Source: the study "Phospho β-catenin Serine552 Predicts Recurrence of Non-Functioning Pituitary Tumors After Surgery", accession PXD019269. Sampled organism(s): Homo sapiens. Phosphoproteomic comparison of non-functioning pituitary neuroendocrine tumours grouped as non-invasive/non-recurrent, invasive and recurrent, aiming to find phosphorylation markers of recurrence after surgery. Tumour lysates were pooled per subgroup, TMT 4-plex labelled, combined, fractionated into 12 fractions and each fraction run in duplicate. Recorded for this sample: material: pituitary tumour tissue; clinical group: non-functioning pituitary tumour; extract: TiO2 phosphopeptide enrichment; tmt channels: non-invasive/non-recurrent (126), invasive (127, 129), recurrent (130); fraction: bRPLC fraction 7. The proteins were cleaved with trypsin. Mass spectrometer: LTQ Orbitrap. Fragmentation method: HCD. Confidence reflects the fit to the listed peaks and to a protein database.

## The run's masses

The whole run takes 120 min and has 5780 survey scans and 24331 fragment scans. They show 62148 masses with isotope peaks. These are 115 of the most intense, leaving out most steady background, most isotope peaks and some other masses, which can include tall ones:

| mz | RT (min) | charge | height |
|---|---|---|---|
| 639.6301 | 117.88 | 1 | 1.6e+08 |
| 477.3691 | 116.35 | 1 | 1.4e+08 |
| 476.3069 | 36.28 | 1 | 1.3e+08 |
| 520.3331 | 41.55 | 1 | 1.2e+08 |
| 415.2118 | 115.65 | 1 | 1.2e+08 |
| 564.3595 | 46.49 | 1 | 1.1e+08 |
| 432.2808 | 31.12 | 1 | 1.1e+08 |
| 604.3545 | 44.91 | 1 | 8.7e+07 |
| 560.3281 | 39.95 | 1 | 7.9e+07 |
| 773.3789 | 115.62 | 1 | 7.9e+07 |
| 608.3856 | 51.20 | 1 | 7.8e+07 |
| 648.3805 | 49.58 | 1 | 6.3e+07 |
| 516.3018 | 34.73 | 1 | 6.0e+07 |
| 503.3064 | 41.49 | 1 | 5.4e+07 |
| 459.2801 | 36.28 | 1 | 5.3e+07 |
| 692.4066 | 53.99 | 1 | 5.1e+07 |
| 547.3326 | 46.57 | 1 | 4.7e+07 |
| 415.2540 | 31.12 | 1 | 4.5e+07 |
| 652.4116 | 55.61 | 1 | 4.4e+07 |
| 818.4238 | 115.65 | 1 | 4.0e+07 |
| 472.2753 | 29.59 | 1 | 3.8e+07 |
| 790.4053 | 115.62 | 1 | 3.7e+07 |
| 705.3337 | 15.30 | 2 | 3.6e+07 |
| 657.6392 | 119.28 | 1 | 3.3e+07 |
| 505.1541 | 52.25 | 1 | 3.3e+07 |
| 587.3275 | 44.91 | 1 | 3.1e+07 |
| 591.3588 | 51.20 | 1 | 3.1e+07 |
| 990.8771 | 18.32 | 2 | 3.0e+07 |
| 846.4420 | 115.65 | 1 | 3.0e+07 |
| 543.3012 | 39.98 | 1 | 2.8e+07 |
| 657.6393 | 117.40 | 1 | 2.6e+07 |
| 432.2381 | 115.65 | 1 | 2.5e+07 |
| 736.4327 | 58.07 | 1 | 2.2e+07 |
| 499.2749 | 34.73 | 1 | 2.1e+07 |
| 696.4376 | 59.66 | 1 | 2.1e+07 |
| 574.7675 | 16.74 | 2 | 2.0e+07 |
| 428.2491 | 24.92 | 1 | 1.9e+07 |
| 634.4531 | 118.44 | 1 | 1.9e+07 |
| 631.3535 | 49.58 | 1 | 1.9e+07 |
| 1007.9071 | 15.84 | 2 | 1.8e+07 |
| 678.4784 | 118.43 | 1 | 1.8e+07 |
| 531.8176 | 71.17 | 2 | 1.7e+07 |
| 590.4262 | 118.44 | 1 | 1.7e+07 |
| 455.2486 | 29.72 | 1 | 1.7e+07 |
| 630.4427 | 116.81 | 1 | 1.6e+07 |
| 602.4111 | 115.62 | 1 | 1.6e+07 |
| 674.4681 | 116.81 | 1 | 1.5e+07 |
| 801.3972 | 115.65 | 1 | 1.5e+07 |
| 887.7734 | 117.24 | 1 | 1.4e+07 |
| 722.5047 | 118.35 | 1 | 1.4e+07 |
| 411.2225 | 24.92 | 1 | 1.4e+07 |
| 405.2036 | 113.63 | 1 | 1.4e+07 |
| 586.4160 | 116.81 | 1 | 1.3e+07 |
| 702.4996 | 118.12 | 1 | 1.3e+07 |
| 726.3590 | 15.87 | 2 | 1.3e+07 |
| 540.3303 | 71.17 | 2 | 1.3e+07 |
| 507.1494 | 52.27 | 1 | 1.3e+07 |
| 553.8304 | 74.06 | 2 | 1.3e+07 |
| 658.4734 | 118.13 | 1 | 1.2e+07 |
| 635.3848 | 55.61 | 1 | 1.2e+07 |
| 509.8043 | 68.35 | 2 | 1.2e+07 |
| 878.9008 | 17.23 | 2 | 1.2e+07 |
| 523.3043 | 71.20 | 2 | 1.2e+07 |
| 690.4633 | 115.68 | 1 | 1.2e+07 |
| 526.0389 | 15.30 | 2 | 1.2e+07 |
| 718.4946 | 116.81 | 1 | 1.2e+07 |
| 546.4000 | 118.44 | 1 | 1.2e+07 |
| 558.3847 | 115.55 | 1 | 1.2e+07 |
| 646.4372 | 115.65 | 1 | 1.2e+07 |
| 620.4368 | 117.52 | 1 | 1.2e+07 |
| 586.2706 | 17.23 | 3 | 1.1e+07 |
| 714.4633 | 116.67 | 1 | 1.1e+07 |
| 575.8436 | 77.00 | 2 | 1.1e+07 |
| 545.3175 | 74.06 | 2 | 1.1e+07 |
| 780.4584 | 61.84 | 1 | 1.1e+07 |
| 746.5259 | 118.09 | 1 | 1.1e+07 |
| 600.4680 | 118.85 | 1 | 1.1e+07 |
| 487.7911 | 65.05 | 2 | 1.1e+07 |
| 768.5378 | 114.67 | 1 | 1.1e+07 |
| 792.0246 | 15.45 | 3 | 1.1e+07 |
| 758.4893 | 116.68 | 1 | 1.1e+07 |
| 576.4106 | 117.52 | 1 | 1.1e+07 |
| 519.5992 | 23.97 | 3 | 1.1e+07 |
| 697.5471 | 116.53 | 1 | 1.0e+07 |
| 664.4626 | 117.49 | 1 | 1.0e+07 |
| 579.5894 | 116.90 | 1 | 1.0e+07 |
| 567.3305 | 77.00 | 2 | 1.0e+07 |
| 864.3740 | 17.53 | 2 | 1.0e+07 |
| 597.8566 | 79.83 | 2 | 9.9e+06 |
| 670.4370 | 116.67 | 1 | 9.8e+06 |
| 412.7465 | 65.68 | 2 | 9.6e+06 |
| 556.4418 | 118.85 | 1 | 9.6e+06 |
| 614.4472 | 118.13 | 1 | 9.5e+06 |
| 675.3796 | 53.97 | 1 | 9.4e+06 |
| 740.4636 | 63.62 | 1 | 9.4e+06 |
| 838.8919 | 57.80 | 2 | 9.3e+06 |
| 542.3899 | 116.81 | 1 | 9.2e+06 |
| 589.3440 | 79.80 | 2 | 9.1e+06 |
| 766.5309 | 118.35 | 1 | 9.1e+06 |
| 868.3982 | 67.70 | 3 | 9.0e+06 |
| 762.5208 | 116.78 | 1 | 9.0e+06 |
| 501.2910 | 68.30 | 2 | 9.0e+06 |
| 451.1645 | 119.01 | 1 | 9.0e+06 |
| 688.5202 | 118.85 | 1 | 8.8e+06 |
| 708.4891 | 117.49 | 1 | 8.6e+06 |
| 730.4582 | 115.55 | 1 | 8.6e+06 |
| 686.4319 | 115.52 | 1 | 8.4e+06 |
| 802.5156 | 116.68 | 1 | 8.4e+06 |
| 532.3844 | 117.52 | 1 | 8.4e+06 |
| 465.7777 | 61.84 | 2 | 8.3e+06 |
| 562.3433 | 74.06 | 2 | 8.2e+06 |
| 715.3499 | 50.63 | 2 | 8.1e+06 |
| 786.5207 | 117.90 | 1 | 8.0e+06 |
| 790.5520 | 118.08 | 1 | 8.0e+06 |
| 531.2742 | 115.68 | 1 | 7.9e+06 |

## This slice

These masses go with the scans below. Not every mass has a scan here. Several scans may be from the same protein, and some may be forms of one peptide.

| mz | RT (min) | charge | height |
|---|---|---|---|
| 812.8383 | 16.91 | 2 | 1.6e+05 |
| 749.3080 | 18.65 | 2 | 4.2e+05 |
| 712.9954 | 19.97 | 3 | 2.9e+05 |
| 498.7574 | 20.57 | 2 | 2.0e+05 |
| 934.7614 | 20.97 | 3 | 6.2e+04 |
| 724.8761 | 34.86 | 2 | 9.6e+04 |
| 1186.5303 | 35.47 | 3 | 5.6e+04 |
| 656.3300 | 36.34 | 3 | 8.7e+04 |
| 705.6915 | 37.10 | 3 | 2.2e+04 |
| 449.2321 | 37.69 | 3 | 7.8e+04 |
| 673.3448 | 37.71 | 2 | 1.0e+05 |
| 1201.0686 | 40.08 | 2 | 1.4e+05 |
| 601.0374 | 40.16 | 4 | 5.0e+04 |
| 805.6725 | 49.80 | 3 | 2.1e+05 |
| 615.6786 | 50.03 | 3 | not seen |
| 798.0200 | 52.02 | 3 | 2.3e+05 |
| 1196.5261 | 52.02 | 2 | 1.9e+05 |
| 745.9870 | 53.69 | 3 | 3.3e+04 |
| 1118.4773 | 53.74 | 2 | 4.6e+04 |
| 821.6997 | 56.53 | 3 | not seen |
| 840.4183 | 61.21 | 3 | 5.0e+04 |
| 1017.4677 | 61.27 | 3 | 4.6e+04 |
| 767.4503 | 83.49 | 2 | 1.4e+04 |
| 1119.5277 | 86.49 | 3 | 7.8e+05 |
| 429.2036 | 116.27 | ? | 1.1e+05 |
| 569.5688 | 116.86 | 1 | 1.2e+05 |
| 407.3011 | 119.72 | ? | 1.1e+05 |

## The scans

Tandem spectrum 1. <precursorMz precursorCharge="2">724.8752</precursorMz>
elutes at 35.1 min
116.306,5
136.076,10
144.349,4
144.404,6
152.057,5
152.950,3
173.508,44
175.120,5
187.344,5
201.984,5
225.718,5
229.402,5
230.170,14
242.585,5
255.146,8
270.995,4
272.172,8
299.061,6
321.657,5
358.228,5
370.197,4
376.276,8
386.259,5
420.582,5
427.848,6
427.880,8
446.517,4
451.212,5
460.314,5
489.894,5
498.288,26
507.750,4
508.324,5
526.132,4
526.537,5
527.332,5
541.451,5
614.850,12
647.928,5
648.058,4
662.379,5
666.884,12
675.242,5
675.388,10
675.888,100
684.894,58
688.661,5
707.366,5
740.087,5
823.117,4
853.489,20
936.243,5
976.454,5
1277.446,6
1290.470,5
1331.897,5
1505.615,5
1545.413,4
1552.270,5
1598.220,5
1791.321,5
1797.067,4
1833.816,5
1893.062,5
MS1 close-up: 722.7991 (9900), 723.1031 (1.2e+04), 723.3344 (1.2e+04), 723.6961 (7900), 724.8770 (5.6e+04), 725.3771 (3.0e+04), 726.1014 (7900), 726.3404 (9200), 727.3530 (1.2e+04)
Call: [+229.1629]-GAAS[+79.9663]PTQAALPR (highly likely)
Annotation: y1 at 175.120 | y2 at 272.172 | y5 at 527.332 | y8 at 853.489 | b2 at 358.228 | y2-NH3 at 255.146 | b4-H3PO4 at 498.288 | parent-H3PO4 2+ at 675.888 | cleaved tag at 230.170

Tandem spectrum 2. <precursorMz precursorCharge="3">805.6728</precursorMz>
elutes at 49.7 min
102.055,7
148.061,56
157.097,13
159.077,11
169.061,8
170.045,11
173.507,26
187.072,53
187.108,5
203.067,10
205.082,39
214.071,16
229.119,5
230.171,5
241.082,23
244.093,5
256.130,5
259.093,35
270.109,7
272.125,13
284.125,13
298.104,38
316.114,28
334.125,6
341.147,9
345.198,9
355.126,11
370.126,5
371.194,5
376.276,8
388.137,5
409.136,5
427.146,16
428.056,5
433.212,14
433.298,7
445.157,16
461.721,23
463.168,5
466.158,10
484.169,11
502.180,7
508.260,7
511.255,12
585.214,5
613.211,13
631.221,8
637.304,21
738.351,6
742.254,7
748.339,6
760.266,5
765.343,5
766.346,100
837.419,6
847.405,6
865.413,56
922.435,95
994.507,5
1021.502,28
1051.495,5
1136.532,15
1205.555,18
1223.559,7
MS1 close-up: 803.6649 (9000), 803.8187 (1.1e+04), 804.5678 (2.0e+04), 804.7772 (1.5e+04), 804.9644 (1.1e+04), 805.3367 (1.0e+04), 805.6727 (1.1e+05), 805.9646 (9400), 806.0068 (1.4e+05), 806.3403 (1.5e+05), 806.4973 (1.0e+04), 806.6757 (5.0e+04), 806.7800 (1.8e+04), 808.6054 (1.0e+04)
Call: [+229.1629]-DYEEVGVDSVEGEGEEEGEE (almost certain)
Annotation: y1 at 148.061 | y3 at 334.125 | y4 at 463.168 | b1 at 345.198 | b2 at 508.260 | b3 at 637.304 | b4 at 766.346 | b5 at 865.413 | b6 at 922.435 | b7 at 1021.502 | b8 at 1136.532 | b9 at 1223.559 | y2-H2O at 259.093 | y3-H2O at 316.114 | y4-H2O at 445.157 | y7-H2O at 760.266 | b4-H2O at 748.339 | b5-H2O at 847.405 | b9-H2O at 1205.555 | a4 at 738.351 | a5 at 837.419 | int. VG at 157.097 | int. EG-CO at 159.077 | int. EG-H2O at 169.061 | int. EG at 187.072 | int. SV at 187.108 | int. DS at 203.067 | int. EV at 229.119 | int. GEG at 244.093 | int. GVD at 272.125 | int. EEE-H2O at 370.126 | int. VGVD at 371.194 | int. EEE at 388.137 | immonium E at 102.055 | cleaved tag at 230.171

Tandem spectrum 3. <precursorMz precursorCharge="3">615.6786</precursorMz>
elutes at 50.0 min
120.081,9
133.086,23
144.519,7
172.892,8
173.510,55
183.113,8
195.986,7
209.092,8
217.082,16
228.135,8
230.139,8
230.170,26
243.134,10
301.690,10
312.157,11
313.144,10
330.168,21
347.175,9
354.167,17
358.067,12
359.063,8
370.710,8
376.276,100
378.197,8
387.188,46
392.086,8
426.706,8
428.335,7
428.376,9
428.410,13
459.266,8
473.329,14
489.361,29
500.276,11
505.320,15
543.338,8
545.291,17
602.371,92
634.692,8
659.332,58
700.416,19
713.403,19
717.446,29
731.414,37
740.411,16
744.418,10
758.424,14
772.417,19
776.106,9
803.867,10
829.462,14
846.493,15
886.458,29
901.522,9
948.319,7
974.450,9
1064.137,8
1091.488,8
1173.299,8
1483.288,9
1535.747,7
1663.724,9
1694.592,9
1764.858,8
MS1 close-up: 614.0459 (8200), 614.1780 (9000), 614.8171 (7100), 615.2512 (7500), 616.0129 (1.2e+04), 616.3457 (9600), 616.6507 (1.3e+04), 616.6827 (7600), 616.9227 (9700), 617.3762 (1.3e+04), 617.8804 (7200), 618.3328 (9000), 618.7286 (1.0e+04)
Call: [+229.1629]-SNNNLNLENNIK[+229.1629] (almost certain)
Annotation: y1 at 376.276 | y2 at 489.361 | y4 at 717.446 | y5 at 846.493 | b3 at 545.291 | b4 at 659.332 | b5 at 772.417 | b6 at 886.458 | y4-NH3 at 700.416 | y5-NH3 at 829.462 | a5 at 744.418 | cleaved tag at 230.170

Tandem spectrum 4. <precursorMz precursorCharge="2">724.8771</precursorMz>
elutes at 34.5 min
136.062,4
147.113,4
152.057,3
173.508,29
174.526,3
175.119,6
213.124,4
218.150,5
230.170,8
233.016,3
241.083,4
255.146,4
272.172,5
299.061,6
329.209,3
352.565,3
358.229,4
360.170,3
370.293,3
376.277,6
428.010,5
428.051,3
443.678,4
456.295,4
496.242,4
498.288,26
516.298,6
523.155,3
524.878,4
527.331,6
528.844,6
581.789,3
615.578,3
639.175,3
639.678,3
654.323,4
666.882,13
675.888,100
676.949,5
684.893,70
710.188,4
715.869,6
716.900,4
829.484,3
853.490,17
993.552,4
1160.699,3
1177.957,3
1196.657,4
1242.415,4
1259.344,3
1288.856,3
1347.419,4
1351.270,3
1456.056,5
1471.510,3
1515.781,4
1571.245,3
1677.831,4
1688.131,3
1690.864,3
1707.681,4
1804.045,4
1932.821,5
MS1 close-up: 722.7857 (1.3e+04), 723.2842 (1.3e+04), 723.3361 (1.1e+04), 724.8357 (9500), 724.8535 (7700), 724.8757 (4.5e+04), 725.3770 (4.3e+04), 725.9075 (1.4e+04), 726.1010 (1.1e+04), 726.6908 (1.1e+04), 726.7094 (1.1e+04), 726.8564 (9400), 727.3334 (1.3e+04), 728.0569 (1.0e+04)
Same precursor as scan 1. Recurring here: scan 1's b2, y1, y2, y5 and y8.
Call: [+229.1629]-GAAS[+79.9663]PTQAALPR (almost certain)
Annotation: y1 at 175.119 | y2 at 272.172 | y4 at 456.295 | y5 at 527.331 | y8 at 853.490 | y11 2+ at 581.789 | b2 at 358.229 | y2-NH3 at 255.146 | y10-H3PO4 at 993.552 | b4-H3PO4 at 498.288 | parent-H3PO4 2+ at 675.888 | parent-H2O 2+ at 715.869 | cleaved tag at 230.170

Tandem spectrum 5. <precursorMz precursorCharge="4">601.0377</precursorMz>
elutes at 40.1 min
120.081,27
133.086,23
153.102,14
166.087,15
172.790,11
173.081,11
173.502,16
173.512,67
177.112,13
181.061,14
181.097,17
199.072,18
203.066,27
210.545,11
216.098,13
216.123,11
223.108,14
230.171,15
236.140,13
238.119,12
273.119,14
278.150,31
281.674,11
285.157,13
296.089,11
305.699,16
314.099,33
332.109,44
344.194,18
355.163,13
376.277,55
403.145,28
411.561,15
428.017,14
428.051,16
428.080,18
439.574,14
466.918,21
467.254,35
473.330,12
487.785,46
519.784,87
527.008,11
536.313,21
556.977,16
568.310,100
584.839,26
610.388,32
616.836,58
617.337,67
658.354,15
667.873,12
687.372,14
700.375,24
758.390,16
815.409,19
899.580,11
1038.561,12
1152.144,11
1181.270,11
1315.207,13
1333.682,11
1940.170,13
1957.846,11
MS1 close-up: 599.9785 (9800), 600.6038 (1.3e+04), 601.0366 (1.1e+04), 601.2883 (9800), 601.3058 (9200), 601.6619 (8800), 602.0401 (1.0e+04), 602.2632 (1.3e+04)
Call: [+42.0106]-SSDASQGVITT[+79.9663]PPPPSM[+15.9949]PHK[+229.1629] (highly likely)
Annotation: y1 at 376.277 | y3 at 610.388 | y3 2+ at 305.699 | y7 at 1038.561 | y7 2+ at 519.784 | y8 2+ at 568.310 | y9 2+ at 616.836 | y9 3+ at 411.561 | b3 at 332.109 | b4 at 403.145 | y7-CH4SO 2+ at 487.785 | y8-CH4SO 2+ at 536.313 | y9-CH4SO 2+ at 584.839 | y10-H3PO4 2+ at 658.354 | b2-H2O at 199.072 | b3-H2O at 314.099 | int. SQG at 273.119 | int. QGV at 285.157 | cleaved tag at 230.171 | y9 2+ isotope at 617.337

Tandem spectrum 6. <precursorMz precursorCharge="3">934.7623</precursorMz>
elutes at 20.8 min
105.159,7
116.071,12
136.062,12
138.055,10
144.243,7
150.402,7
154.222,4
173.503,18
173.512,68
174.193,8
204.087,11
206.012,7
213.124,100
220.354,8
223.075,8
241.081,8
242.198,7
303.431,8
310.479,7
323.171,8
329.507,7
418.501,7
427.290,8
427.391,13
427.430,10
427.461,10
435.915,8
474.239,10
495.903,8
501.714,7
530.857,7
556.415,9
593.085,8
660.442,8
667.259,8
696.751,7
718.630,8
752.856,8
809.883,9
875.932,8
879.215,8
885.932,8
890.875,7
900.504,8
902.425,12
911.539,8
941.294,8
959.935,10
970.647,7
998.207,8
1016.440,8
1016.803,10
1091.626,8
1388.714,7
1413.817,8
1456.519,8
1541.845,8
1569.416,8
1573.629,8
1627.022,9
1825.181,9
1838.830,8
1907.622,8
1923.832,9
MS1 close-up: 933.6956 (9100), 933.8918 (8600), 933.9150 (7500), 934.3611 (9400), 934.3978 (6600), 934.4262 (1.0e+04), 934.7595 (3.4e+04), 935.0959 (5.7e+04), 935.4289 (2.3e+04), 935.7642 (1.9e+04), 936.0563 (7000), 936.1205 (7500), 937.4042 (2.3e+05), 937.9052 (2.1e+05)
Call: [+229.1629]-EDGNEEDK[+229.1629]ENQGDETQGQQPP (highly likely)
Annotation: y1 at 116.071 | y2 at 213.124 | b2 at 474.239 | b9 2+ at 752.856 | b10 2+ at 809.883 | b12 2+ at 902.425 | b13 2+ at 959.935 | y3-H2O at 323.171

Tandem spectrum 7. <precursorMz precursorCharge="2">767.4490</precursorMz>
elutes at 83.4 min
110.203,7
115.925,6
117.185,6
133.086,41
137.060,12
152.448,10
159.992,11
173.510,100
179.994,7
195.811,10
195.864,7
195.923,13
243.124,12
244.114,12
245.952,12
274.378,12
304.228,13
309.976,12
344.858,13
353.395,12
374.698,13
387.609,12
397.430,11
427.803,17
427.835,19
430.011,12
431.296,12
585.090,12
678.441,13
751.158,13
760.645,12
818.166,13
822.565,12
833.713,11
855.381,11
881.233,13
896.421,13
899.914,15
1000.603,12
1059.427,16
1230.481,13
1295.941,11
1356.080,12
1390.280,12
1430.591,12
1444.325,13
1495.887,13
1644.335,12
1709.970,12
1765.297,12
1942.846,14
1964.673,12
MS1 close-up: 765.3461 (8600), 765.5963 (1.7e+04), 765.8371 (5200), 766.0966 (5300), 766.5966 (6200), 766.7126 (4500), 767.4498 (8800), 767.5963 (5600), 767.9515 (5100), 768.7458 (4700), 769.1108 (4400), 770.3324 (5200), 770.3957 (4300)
Call: no peptide assigned

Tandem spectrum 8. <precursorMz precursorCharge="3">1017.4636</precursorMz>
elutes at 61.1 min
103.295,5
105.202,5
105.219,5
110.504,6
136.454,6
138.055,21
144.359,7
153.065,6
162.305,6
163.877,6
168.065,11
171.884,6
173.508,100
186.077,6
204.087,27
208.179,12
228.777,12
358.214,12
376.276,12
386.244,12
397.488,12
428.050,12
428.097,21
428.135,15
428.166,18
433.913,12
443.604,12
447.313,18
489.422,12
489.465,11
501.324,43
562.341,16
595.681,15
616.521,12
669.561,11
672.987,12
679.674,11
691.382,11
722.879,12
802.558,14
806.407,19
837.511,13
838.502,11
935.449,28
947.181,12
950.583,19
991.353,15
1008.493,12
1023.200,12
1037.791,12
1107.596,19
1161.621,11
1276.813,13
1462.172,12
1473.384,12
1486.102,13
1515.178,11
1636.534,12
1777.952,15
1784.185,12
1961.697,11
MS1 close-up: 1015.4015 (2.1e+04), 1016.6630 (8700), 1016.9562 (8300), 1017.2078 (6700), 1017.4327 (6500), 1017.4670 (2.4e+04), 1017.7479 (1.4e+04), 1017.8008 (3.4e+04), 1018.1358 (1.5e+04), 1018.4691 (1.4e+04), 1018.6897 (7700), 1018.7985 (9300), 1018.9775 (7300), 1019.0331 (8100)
Call: [+229.1629]-GTLPPAALES[+79.9663]S[+79.9663]DSANTTIEDEDAK[+229.1629] (less likely); else [+229.1629]-GTLPPAALES[+79.9663]SDS[+79.9663]ANTTIEDEDAK[+229.1629] (less likely); else [+229.1629]-GTLPPAALESS[+79.9663]DS[+79.9663]ANTTIEDEDAK[+229.1629] (less likely); else [+229.1629]-GTLPPAALES[+79.9663]SDSANT[+79.9663]TIEDEDAK[+229.1629] (less likely)
Positional isomers that this scan does not fully resolve.
Annotation, assuming the first: y1 at 376.276 | y2 at 447.313 | y3 at 562.341 | y4 at 691.382 | y5 at 806.407 | y6 at 935.449 | b3 at 501.324 | b7 at 837.511 | b8 at 950.583

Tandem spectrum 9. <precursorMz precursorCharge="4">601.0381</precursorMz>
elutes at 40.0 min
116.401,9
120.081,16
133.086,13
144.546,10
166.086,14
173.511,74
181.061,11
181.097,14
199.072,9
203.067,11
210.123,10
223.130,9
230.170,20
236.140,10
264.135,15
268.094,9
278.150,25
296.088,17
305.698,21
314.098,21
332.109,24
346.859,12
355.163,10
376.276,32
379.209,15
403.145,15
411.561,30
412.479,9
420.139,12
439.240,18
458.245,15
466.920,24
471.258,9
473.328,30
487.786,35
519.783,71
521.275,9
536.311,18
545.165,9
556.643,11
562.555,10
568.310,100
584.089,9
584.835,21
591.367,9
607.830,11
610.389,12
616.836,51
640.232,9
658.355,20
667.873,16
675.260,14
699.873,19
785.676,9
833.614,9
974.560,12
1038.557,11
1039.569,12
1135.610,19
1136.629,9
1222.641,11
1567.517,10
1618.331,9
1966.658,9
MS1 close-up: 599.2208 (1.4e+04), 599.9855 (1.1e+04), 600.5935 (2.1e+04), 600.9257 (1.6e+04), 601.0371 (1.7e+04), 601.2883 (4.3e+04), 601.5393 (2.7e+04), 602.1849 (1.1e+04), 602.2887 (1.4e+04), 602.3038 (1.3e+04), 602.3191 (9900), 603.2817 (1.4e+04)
The same precursor as scan 5 and at about the same time. Recurring here: scan 5's y1, y3, y3 2+, y7, y7 2+, y8 2+, y9 2+ and y9 3+.
Call: [+42.0106]-SSDASQGVITT[+79.9663]PPPPSM[+15.9949]PHK[+229.1629] (highly likely)
Annotation: y1 at 376.276 | y3 at 610.389 | y3 2+ at 305.698 | y6 2+ at 471.258 | y7 at 1038.557 | y7 2+ at 519.783 | y7 3+ at 346.859 | y8 at 1135.610 | y8 2+ at 568.310 | y9 2+ at 616.836 | y9 3+ at 411.561 | b3 at 332.109 | b4 at 403.145 | b7 at 675.260 | y7-CH4SO at 974.560 | y7-CH4SO 2+ at 487.786 | y8-CH4SO 2+ at 536.311 | y9-CH4SO 2+ at 584.835 | y9-H2O 2+ at 607.830 | y10-H3PO4 2+ at 658.355 | b2-H2O at 199.072 | b3-H2O at 314.098 | int. SD at 203.067 | cleaved tag at 230.170 | y7 isotope at 1039.569

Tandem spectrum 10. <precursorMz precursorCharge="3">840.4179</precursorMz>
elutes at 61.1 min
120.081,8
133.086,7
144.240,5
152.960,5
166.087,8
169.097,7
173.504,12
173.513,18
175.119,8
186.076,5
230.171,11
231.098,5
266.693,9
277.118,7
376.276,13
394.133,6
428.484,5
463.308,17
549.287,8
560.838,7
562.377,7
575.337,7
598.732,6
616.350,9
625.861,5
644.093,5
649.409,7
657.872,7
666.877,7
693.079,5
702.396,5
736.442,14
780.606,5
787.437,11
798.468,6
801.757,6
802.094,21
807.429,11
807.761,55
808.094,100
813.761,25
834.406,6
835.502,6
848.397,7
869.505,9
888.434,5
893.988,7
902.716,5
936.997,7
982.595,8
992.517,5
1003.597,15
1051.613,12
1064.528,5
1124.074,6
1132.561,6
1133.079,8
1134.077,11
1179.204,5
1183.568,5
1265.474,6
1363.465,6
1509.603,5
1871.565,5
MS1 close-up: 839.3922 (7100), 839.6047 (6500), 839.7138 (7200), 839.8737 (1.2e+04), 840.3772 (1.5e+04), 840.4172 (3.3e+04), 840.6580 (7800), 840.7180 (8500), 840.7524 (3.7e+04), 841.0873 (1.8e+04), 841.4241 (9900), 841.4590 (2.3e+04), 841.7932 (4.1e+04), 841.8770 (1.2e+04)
Call: [+229.1629]-SYS[+79.9663]SPDITQAIQEEEK[+229.1629]R (about even); else [+229.1629]-S[+79.9663]YSSPDITQAIQEEEK[+229.1629]R (less likely); else [+229.1629]-SYSS[+79.9663]PDITQAIQEEEK[+229.1629]R (less likely)
Positional isomers that this scan does not fully resolve.
Annotation, assuming the first: y1 at 175.119 | y2 2+ at 266.693 | y8 2+ at 616.350 | y11 2+ at 787.437 | y14 2+ at 936.997 | b3-H3PO4 at 549.287 | b6-H3PO4 at 848.397 | b16-H3PO4 2+ at 1124.074 | parent-H3PO4 3+ at 807.761 | parent-H2O 3+ at 834.406 | cleaved tag at 230.171 | parent-H3PO4 3+ isotope at 808.094

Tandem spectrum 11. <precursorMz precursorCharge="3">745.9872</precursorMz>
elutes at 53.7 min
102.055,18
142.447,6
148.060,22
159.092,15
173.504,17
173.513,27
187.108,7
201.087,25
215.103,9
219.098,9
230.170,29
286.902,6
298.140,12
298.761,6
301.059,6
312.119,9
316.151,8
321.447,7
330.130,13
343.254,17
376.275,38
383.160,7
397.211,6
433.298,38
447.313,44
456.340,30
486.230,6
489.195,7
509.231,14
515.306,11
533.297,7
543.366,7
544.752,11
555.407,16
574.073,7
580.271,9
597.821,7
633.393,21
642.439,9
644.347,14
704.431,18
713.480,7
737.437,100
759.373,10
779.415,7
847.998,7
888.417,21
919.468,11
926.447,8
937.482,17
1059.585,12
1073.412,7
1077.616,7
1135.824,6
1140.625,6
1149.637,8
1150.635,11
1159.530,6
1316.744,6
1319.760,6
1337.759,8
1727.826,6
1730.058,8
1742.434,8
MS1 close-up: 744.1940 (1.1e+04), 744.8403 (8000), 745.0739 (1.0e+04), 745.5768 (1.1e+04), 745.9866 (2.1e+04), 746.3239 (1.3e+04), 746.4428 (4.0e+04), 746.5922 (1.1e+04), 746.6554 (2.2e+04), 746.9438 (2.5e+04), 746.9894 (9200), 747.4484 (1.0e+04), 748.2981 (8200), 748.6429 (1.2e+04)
Call: [+229.1629]-VGEEDEEAAEAEAEAEEAE (highly likely)
Annotation: y1 at 148.060 | y2 at 219.098 | b3 at 515.306 | b4 at 644.347 | b5 at 759.373 | b6 at 888.417 | b9 at 1159.530 | y2-H2O at 201.087 | y3-H2O at 330.130 | immonium E at 102.055 | cleaved tag at 230.170

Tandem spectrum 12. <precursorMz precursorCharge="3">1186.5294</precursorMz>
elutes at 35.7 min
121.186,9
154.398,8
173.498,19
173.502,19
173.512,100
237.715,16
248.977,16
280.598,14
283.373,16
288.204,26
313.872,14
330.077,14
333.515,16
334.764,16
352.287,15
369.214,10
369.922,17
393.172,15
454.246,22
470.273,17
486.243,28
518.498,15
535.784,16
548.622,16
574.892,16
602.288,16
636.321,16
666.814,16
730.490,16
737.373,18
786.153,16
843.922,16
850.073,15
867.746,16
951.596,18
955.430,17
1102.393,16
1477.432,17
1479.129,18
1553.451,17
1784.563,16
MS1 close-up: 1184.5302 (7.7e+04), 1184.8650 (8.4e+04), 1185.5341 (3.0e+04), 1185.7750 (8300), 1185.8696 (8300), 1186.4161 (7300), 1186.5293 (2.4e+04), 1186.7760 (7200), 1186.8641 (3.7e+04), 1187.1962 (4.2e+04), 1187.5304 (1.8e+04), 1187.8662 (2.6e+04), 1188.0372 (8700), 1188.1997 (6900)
Call: [+229.1629]-TAM[+15.9949]STPHVAEPAENEQDEQDENGAEASADLR (about even)
Annotation: y2 at 288.204 | b4 at 636.321 | b5 at 737.373 | b7 2+ at 486.243 | b8 2+ at 535.784

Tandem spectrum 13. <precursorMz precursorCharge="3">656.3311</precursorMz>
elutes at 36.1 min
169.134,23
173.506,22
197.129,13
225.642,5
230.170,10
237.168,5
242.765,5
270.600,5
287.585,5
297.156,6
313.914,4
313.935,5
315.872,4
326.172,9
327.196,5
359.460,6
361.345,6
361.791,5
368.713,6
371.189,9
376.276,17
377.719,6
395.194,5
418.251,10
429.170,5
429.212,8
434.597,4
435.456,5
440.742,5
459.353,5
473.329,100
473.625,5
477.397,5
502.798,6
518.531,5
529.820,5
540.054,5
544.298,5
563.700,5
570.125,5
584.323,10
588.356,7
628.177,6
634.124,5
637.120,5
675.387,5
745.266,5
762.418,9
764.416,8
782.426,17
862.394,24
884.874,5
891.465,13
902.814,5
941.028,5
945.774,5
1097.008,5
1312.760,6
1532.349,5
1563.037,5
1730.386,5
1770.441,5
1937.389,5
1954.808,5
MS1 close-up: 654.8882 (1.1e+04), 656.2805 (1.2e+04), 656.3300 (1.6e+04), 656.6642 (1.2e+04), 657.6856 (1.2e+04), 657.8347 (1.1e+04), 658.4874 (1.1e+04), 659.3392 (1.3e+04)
Call: [+229.1629]-STPS[+79.9663]PTPVESSDPK[+229.1629] (highly likely)
Annotation: y1 at 376.276 | y2 at 473.329 | y2 2+ at 237.168 | y3 at 588.356 | y4 at 675.387 | y5 at 762.418 | y6 at 891.465 | y8 2+ at 544.298 | b2 at 418.251 | b4-H3PO4 at 584.323 | b6-H3PO4 at 782.426 | b6-H2O at 862.394 | int. PV-CO at 169.134 | int. PV at 197.129 | int. PVE at 326.172 | cleaved tag at 230.170

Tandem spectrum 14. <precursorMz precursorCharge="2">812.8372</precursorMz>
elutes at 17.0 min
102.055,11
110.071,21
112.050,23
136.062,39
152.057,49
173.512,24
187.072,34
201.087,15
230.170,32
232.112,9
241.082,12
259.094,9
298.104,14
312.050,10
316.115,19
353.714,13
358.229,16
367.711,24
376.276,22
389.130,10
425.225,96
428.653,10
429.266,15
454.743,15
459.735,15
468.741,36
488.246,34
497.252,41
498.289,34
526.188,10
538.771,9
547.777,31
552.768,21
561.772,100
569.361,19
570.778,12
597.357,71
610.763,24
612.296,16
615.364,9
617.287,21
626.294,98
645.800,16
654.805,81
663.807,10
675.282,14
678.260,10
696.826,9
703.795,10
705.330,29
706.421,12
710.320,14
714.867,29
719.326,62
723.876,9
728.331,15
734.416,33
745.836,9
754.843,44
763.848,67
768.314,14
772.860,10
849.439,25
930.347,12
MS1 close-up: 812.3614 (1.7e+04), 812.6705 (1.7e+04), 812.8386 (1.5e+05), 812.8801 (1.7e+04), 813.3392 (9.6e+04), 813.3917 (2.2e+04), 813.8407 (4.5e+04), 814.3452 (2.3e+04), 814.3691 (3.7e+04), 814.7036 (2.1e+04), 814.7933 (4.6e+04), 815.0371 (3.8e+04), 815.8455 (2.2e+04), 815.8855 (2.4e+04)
Call: [+229.1629]-QAS[+79.9663]VHDSGEEGEA (almost certain)
Annotation: y7 at 678.260 | y9 at 930.347 | b1 at 358.229 | b2 at 429.266 | b9 2+ at 610.763 | b10 2+ at 675.282 | b11 2+ at 703.795 | b12 2+ at 768.314 | y2-H2O at 201.087 | b3-H3PO4 at 498.289 | b4-H3PO4 at 597.357 | b5-H3PO4 at 734.416 | b6-H3PO4 at 849.439 | b6-H3PO4 2+ at 425.225 | b7-H3PO4 2+ at 468.741 | b8-H3PO4 2+ at 497.252 | b9-H3PO4 2+ at 561.772 | b10-H3PO4 2+ at 626.294 | b11-H3PO4 2+ at 654.805 | b12-H3PO4 2+ at 719.326 | parent-H3PO4 2+ at 763.848 | int. GE at 187.072 | int. EE-H2O at 241.082 | int. EE at 259.094 | int. GEE-H2O at 298.104 | int. GEE at 316.115 | int. DSGE at 389.130 | immonium E at 102.055 | immonium H at 110.071 | cleaved tag at 230.170

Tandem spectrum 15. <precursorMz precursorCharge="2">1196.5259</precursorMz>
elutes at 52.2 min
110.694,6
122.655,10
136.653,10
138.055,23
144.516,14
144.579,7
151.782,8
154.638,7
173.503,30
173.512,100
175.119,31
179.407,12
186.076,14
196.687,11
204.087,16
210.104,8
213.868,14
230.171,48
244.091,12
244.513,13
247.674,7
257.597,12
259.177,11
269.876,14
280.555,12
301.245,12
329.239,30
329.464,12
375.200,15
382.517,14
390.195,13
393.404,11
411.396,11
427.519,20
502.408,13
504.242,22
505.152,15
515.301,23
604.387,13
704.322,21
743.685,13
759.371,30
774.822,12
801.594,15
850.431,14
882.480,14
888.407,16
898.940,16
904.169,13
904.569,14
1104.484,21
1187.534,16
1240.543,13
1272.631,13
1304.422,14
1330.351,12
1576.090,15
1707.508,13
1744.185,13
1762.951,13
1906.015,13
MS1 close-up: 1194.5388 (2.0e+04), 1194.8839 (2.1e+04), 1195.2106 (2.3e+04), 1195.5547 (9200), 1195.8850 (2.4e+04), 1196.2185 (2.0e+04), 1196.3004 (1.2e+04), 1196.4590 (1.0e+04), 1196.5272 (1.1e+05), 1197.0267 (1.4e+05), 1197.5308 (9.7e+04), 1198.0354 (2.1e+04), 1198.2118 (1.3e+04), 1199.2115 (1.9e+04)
Compared with scan 11, this peptide measures about 156.10 Da heavier. Shared peaks include that scan's b3, b5 and b6. Moved by the same mass: that scan's y2 to 375.200 (y3 here).
Call: [+229.1629]-VGEEDEEAAEAEAEAEEAER (highly likely)
Annotation: y1 at 175.119 | y3 at 375.200 | y4 at 504.242 | y6 at 704.322 | y10 at 1104.484 | b1 at 329.239 | b3 at 515.301 | b5 at 759.371 | b6 at 888.407 | a1 at 301.245 | parent-H2O 2+ at 1187.534 | cleaved tag at 230.171

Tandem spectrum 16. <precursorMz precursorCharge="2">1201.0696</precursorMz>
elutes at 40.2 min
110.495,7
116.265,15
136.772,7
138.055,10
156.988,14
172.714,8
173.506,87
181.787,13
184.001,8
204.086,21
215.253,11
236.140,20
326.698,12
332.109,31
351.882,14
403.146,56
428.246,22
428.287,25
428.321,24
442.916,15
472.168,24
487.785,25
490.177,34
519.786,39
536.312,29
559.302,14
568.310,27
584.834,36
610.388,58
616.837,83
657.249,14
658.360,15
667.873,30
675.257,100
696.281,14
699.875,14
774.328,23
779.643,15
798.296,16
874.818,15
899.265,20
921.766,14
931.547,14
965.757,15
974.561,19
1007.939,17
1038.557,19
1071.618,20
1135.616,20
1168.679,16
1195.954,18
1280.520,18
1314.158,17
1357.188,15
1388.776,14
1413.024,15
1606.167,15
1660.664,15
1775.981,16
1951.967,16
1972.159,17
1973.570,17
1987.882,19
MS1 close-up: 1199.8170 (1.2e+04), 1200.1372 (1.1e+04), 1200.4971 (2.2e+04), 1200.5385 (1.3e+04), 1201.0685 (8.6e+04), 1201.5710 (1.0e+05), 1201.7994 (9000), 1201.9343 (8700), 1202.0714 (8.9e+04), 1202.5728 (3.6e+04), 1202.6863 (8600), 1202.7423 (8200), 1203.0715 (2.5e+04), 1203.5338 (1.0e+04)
The same neutral mass as scan 9, in a different charge state and at about the same time. Recurring here: scan 9's b3, b4, b7, y3, y7 and y8.
Call: [+42.0106]-SSDASQGVITT[+79.9663]PPPPSM[+15.9949]PHK[+229.1629] (highly likely); else [+42.0106]-SSDASQGVIT[+79.9663]TPPPPSM[+15.9949]PHK[+229.1629] (less likely)
Positional isomers that this scan does not fully resolve.
Annotation, assuming the first: y3 at 610.388 | y7 at 1038.557 | y8 at 1135.616 | b3 at 332.109 | b4 at 403.146 | b5 at 490.177 | b7 at 675.257 | b8 at 774.328 | y7-CH4SO at 974.561 | y8-CH4SO at 1071.618 | y10-H3PO4 2+ at 658.360 | b5-H2O at 472.168 | b7-H2O at 657.249

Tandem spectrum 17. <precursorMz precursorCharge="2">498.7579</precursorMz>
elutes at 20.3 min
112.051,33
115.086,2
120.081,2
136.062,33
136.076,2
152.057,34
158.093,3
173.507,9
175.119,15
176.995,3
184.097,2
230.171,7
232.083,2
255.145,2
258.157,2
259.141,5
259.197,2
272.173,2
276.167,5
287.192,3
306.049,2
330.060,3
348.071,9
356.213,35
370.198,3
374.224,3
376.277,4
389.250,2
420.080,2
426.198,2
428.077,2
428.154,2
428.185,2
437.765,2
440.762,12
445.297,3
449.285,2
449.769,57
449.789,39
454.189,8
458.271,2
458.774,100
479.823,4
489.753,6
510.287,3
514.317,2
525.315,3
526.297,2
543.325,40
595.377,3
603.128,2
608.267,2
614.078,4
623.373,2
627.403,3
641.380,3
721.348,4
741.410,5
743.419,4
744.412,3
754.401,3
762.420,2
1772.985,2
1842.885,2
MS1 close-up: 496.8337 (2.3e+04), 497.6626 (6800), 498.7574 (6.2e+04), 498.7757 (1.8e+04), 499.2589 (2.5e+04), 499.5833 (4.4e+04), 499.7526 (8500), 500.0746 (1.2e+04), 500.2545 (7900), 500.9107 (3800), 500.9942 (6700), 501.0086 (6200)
Call: [+229.1629]-GS[+79.9663]PGLTR (almost certain)
Annotation: y1 at 175.119 | y2 at 276.167 | y3 at 389.250 | y5 at 543.325 | b1 at 287.192 | b2 at 454.189 | b4 at 608.267 | b5 at 721.348 | y1-NH3 at 158.093 | y2-H2O at 258.157 | y2-NH3 at 259.141 | y5-H2O at 525.315 | y5-NH3 at 526.297 | b2-H3PO4 at 356.213 | b4-H3PO4 at 510.287 | b5-H3PO4 at 623.373 | a1 at 259.197 | a2 at 426.198 | parent-H3PO4 2+ at 449.769 | parent-H2O 2+ at 489.753 | cleaved tag at 230.171

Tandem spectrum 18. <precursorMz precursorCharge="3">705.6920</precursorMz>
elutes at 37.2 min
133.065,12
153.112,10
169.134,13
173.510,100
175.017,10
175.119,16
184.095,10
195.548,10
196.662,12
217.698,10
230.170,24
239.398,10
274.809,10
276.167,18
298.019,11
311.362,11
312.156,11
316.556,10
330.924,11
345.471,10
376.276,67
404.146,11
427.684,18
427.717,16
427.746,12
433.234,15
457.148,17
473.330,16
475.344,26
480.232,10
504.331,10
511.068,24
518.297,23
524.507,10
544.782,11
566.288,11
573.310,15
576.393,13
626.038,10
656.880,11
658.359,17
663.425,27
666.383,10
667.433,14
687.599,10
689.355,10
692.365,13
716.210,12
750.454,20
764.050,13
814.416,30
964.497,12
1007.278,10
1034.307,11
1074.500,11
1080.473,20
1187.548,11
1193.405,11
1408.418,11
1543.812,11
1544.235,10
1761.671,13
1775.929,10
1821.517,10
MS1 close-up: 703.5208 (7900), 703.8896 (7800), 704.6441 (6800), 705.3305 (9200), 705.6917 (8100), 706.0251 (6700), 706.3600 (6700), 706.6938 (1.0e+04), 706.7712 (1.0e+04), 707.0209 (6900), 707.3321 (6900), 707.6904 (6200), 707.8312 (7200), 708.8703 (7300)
Call: [+229.1629]-EVDATS[+79.9663]PAPSTSSTVK[+229.1629] (more likely than not); else [+229.1629]-EVDAT[+79.9663]SPAPSTSSTVK[+229.1629] (less likely)
Positional isomers that this scan does not fully resolve.
Annotation, assuming the first: y1 at 376.276 | y2 at 475.344 | y3 at 576.393 | y4 at 663.425 | y5 at 750.454 | y8 2+ at 518.297 | b3 at 573.310 | b8 at 1080.473 | b6-H3PO4 at 814.416 | cleaved tag at 230.170

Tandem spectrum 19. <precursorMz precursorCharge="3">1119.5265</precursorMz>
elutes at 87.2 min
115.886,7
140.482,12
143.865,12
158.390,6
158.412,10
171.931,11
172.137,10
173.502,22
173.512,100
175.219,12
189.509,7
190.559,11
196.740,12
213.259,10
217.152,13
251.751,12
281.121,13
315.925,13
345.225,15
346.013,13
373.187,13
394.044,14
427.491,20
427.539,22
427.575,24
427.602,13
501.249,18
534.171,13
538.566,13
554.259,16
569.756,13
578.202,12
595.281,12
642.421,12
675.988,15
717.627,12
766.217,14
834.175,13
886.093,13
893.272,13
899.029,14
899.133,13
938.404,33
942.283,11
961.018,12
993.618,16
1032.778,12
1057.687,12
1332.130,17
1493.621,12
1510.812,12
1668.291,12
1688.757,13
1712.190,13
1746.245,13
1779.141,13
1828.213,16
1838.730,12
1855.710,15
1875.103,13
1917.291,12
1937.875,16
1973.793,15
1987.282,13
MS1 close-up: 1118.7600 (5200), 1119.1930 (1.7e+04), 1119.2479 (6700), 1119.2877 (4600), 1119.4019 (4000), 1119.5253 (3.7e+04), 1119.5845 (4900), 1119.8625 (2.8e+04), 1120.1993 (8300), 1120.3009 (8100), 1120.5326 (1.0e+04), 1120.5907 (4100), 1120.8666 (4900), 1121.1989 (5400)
Call: unknown

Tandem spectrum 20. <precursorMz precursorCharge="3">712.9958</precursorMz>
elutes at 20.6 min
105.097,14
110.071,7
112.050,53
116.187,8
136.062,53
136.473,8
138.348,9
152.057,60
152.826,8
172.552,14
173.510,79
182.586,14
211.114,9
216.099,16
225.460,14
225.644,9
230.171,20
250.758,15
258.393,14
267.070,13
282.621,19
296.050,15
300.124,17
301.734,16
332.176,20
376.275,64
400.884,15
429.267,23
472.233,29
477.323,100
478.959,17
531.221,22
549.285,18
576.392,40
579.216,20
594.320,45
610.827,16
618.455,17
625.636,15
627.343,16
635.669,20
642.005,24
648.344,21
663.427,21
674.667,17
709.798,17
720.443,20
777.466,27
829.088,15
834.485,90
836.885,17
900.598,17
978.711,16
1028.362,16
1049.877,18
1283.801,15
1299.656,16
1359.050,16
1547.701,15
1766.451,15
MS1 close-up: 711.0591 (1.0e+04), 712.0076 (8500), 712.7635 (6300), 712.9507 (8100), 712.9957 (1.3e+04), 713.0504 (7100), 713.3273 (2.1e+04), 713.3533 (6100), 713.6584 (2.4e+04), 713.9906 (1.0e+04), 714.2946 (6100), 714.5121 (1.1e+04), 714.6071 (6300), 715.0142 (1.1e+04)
Call: [+229.1629]-ASS[+79.9663]HS[+79.9663]SQTQGGGSVTK[+229.1629] (less likely); else [+229.1629]-ASS[+79.9663]HSS[+79.9663]QTQGGGSVTK[+229.1629] (less likely); else [+229.1629]-ASSHS[+79.9663]S[+79.9663]QTQGGGSVTK[+229.1629] (less likely); else [+229.1629]-AS[+79.9663]SHS[+79.9663]SQTQGGGSVTK[+229.1629] (less likely)
Positional isomers that this scan does not fully resolve.
Annotation, assuming the first: y1 at 376.275 | y2 at 477.323 | y3 at 576.392 | y4 at 663.427 | y5 at 720.443 | y6 at 777.466 | y7 at 834.485 | b4-H3PO4 at 594.320 | b8-H2O 2+ at 579.216 | immonium H at 110.071 | cleaved tag at 230.171

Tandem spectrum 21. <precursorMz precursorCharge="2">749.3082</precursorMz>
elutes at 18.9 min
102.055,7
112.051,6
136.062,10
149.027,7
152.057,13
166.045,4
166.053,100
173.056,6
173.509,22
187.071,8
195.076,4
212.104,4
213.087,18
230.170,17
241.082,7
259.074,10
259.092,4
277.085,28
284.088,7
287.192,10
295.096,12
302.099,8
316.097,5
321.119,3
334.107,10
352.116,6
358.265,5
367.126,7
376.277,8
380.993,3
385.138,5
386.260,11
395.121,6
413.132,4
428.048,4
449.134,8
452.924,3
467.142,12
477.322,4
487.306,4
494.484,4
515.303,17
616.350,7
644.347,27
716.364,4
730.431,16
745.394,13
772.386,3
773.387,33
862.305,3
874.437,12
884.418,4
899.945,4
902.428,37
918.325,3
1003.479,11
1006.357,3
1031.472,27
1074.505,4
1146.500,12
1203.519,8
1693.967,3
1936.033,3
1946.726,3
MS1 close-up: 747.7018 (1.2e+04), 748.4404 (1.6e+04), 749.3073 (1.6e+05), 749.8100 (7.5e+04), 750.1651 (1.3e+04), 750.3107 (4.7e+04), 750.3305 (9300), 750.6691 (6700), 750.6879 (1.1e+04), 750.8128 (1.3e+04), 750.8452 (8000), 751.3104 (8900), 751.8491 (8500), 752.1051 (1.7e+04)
Call: [+229.1629]-GVEEEEEDGEM[+15.9949] (almost certain)
Annotation: y1 at 166.053 | y2 at 295.096 | y3 at 352.116 | y4 at 467.142 | b1 at 287.192 | b2 at 386.260 | b3 at 515.303 | b4 at 644.347 | b5 at 773.387 | b6 at 902.428 | b7 at 1031.472 | b8 at 1146.500 | b9 at 1203.519 | y2-H2O at 277.085 | y3-H2O at 334.107 | y4-H2O at 449.134 | b6-H2O at 884.418 | a2 at 358.265 | a3 at 487.306 | a4 at 616.350 | a5 at 745.394 | a6 at 874.437 | a7 at 1003.479 | int. DG at 173.056 | int. GE at 187.071 | int. EE-H2O at 241.082 | int. EE at 259.092 | int. EDG-H2O at 284.088 | int. EDG at 302.099 | immonium E at 102.055 | cleaved tag at 230.170

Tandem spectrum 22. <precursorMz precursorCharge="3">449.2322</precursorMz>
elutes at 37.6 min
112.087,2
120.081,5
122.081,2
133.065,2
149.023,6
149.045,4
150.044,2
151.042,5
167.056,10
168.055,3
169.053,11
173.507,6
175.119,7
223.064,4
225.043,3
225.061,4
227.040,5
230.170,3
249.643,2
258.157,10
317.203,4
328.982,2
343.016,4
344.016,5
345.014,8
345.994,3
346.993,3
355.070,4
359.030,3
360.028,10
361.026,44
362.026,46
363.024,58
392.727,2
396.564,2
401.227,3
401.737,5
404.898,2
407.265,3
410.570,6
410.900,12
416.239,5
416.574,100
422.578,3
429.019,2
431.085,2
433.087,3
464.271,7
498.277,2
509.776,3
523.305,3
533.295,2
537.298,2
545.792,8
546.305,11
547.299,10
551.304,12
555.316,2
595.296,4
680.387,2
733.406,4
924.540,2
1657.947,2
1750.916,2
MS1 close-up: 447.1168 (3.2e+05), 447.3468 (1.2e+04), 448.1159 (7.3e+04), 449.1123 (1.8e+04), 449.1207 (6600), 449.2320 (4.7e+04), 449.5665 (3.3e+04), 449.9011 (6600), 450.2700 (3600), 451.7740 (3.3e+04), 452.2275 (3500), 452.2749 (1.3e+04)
Call: [+229.1629]-SFSIS[+79.9663]PSRR (almost certain)
Annotation: y1 at 175.119 | y4 2+ at 258.157 | b1 at 317.203 | b2 at 464.271 | b3 at 551.304 | y3-NH3 at 401.227 | y4-NH3 at 498.277 | y4-NH3 2+ at 249.643 | y7-H3PO4 2+ at 392.727 | b3-H2O at 533.295 | b5-H3PO4 at 733.406 | b8-H3PO4 2+ at 537.298 | a3 at 523.305 | parent-H3PO4 3+ at 416.574 | immonium R-NH3 at 112.087 | immonium F at 120.081 | cleaved tag at 230.170

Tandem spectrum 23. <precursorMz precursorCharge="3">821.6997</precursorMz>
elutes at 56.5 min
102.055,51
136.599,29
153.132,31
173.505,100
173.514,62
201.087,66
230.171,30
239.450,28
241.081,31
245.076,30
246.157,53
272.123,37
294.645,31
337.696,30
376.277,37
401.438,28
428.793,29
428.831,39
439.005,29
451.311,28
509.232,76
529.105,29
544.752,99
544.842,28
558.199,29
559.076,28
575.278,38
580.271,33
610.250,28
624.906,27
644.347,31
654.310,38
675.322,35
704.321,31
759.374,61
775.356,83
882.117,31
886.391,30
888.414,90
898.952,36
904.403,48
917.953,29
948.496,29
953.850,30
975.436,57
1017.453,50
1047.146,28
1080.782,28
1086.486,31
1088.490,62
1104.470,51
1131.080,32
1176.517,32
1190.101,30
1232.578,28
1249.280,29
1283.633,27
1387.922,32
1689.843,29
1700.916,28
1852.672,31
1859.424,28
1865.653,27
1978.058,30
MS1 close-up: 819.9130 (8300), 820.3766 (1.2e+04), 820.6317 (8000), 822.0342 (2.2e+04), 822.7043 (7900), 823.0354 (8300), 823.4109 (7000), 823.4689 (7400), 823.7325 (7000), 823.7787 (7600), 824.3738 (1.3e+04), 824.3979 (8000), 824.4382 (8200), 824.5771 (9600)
Against scan 15, this peptide measures about 71.04 Da heavier. The peaks in common include that scan's b5 and b6. Shifted by that mass: that scan's y1 to 246.157 (y2 here), y4 to 575.278 (y5 here), y6 to 775.356 (y7 here).
Call: [+229.1629]-VGEEDEEAAEAEAEAEEAERA (almost certain)
Annotation: y2 at 246.157 | y5 at 575.278 | y6 at 704.321 | y7 at 775.356 | y8 at 904.403 | y9 at 975.436 | y10 at 1104.470 | b4 at 644.347 | b5 at 759.374 | b6 at 888.414 | b7 at 1017.453 | b8 at 1088.490 | y8-H2O at 886.391 | y10-H2O at 1086.486 | int. EAA at 272.123 | immonium E at 102.055 | cleaved tag at 230.171

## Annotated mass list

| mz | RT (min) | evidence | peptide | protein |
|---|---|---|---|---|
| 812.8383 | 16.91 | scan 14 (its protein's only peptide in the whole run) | [+229.1629]-QAS[+79.9663]VHDSGEEGEA | SSH3 (rests on one peptide) |
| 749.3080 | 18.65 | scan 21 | [+229.1629]-GVEEEEEDGEM[+15.9949] | SNRPF |
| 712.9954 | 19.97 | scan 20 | [+229.1629]-ASS[+79.9663]HS[+79.9663]SQTQGGGSVTK[+229.1629] (only a guess) | LMNA, if the peptide is right |
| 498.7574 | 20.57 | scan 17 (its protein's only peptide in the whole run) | [+229.1629]-GS[+79.9663]PGLTR | PEX5L (rests on one peptide) |
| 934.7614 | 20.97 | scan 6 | [+229.1629]-EDGNEEDK[+229.1629]ENQGDETQGQQPP | YBX1 |
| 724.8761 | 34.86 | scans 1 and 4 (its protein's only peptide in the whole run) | [+229.1629]-GAAS[+79.9663]PTQAALPR | RADIL (rests on one peptide) |
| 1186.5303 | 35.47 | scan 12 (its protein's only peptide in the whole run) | [+229.1629]-TAM[+15.9949]STPHVAEPAENEQDEQDENGAEASADLR (uncertain) | MSN, if the peptide is right (rests on one peptide) |
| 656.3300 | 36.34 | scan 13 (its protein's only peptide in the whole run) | [+229.1629]-STPS[+79.9663]PTPVESSDPK[+229.1629] | ZNF358 (rests on one peptide) |
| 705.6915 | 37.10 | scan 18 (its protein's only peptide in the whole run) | [+229.1629]-EVDATS[+79.9663]PAPSTSSTVK[+229.1629] (site uncertain) | IFI16 (rests on one peptide) |
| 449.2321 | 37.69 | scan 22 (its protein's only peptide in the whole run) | [+229.1629]-SFSIS[+79.9663]PSRR | SON (rests on one peptide) |
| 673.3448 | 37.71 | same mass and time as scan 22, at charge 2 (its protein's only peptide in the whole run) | [+229.1629]-SFSIS[+79.9663]PSRR | SON (rests on one peptide) |
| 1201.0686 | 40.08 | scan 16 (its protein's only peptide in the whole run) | [+42.0106]-SSDASQGVITT[+79.9663]PPPPSM[+15.9949]PHK[+229.1629] (site uncertain) | ADD3 (rests on one peptide) |
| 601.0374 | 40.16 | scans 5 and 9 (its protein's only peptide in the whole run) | [+42.0106]-SSDASQGVITT[+79.9663]PPPPSM[+15.9949]PHK[+229.1629] | ADD3 (rests on one peptide) |
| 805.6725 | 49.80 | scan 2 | [+229.1629]-DYEEVGVDSVEGEGEEEGEE | TUBA1A (or a close relative) |
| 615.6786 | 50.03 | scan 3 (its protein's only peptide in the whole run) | [+229.1629]-SNNNLNLENNIK[+229.1629] | MTERF1 (rests on one peptide) |
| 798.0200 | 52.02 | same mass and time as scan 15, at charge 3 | [+229.1629]-VGEEDEEAAEAEAEAEEAER | VGF |
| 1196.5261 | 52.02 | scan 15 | [+229.1629]-VGEEDEEAAEAEAEAEEAER | VGF |
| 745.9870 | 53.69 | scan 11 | [+229.1629]-VGEEDEEAAEAEAEAEEAE | VGF |
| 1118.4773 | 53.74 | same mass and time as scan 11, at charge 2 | [+229.1629]-VGEEDEEAAEAEAEAEEAE | VGF |
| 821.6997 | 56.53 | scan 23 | [+229.1629]-VGEEDEEAAEAEAEAEEAERA | VGF |
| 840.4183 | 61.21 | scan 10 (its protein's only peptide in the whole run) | [+229.1629]-SYS[+79.9663]SPDITQAIQEEEK[+229.1629]R (site uncertain) | USP8 (rests on one peptide) |
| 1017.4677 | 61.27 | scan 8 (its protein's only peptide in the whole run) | [+229.1629]-GTLPPAALES[+79.9663]S[+79.9663]DSANTTIEDEDAK[+229.1629] (only a guess) | CAMK2B, if the peptide is right (rests on one peptide) |
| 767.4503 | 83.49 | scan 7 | not assigned | - |
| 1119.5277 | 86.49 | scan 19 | not assigned | - |
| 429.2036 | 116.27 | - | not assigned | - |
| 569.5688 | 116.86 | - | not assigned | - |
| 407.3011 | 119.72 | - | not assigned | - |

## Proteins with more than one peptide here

- Scans 11, 15 and 23: 3 peptides of Neurosecretory protein VGF (VGF, O15240). These scans cover residues 378-398 of its 615 residues.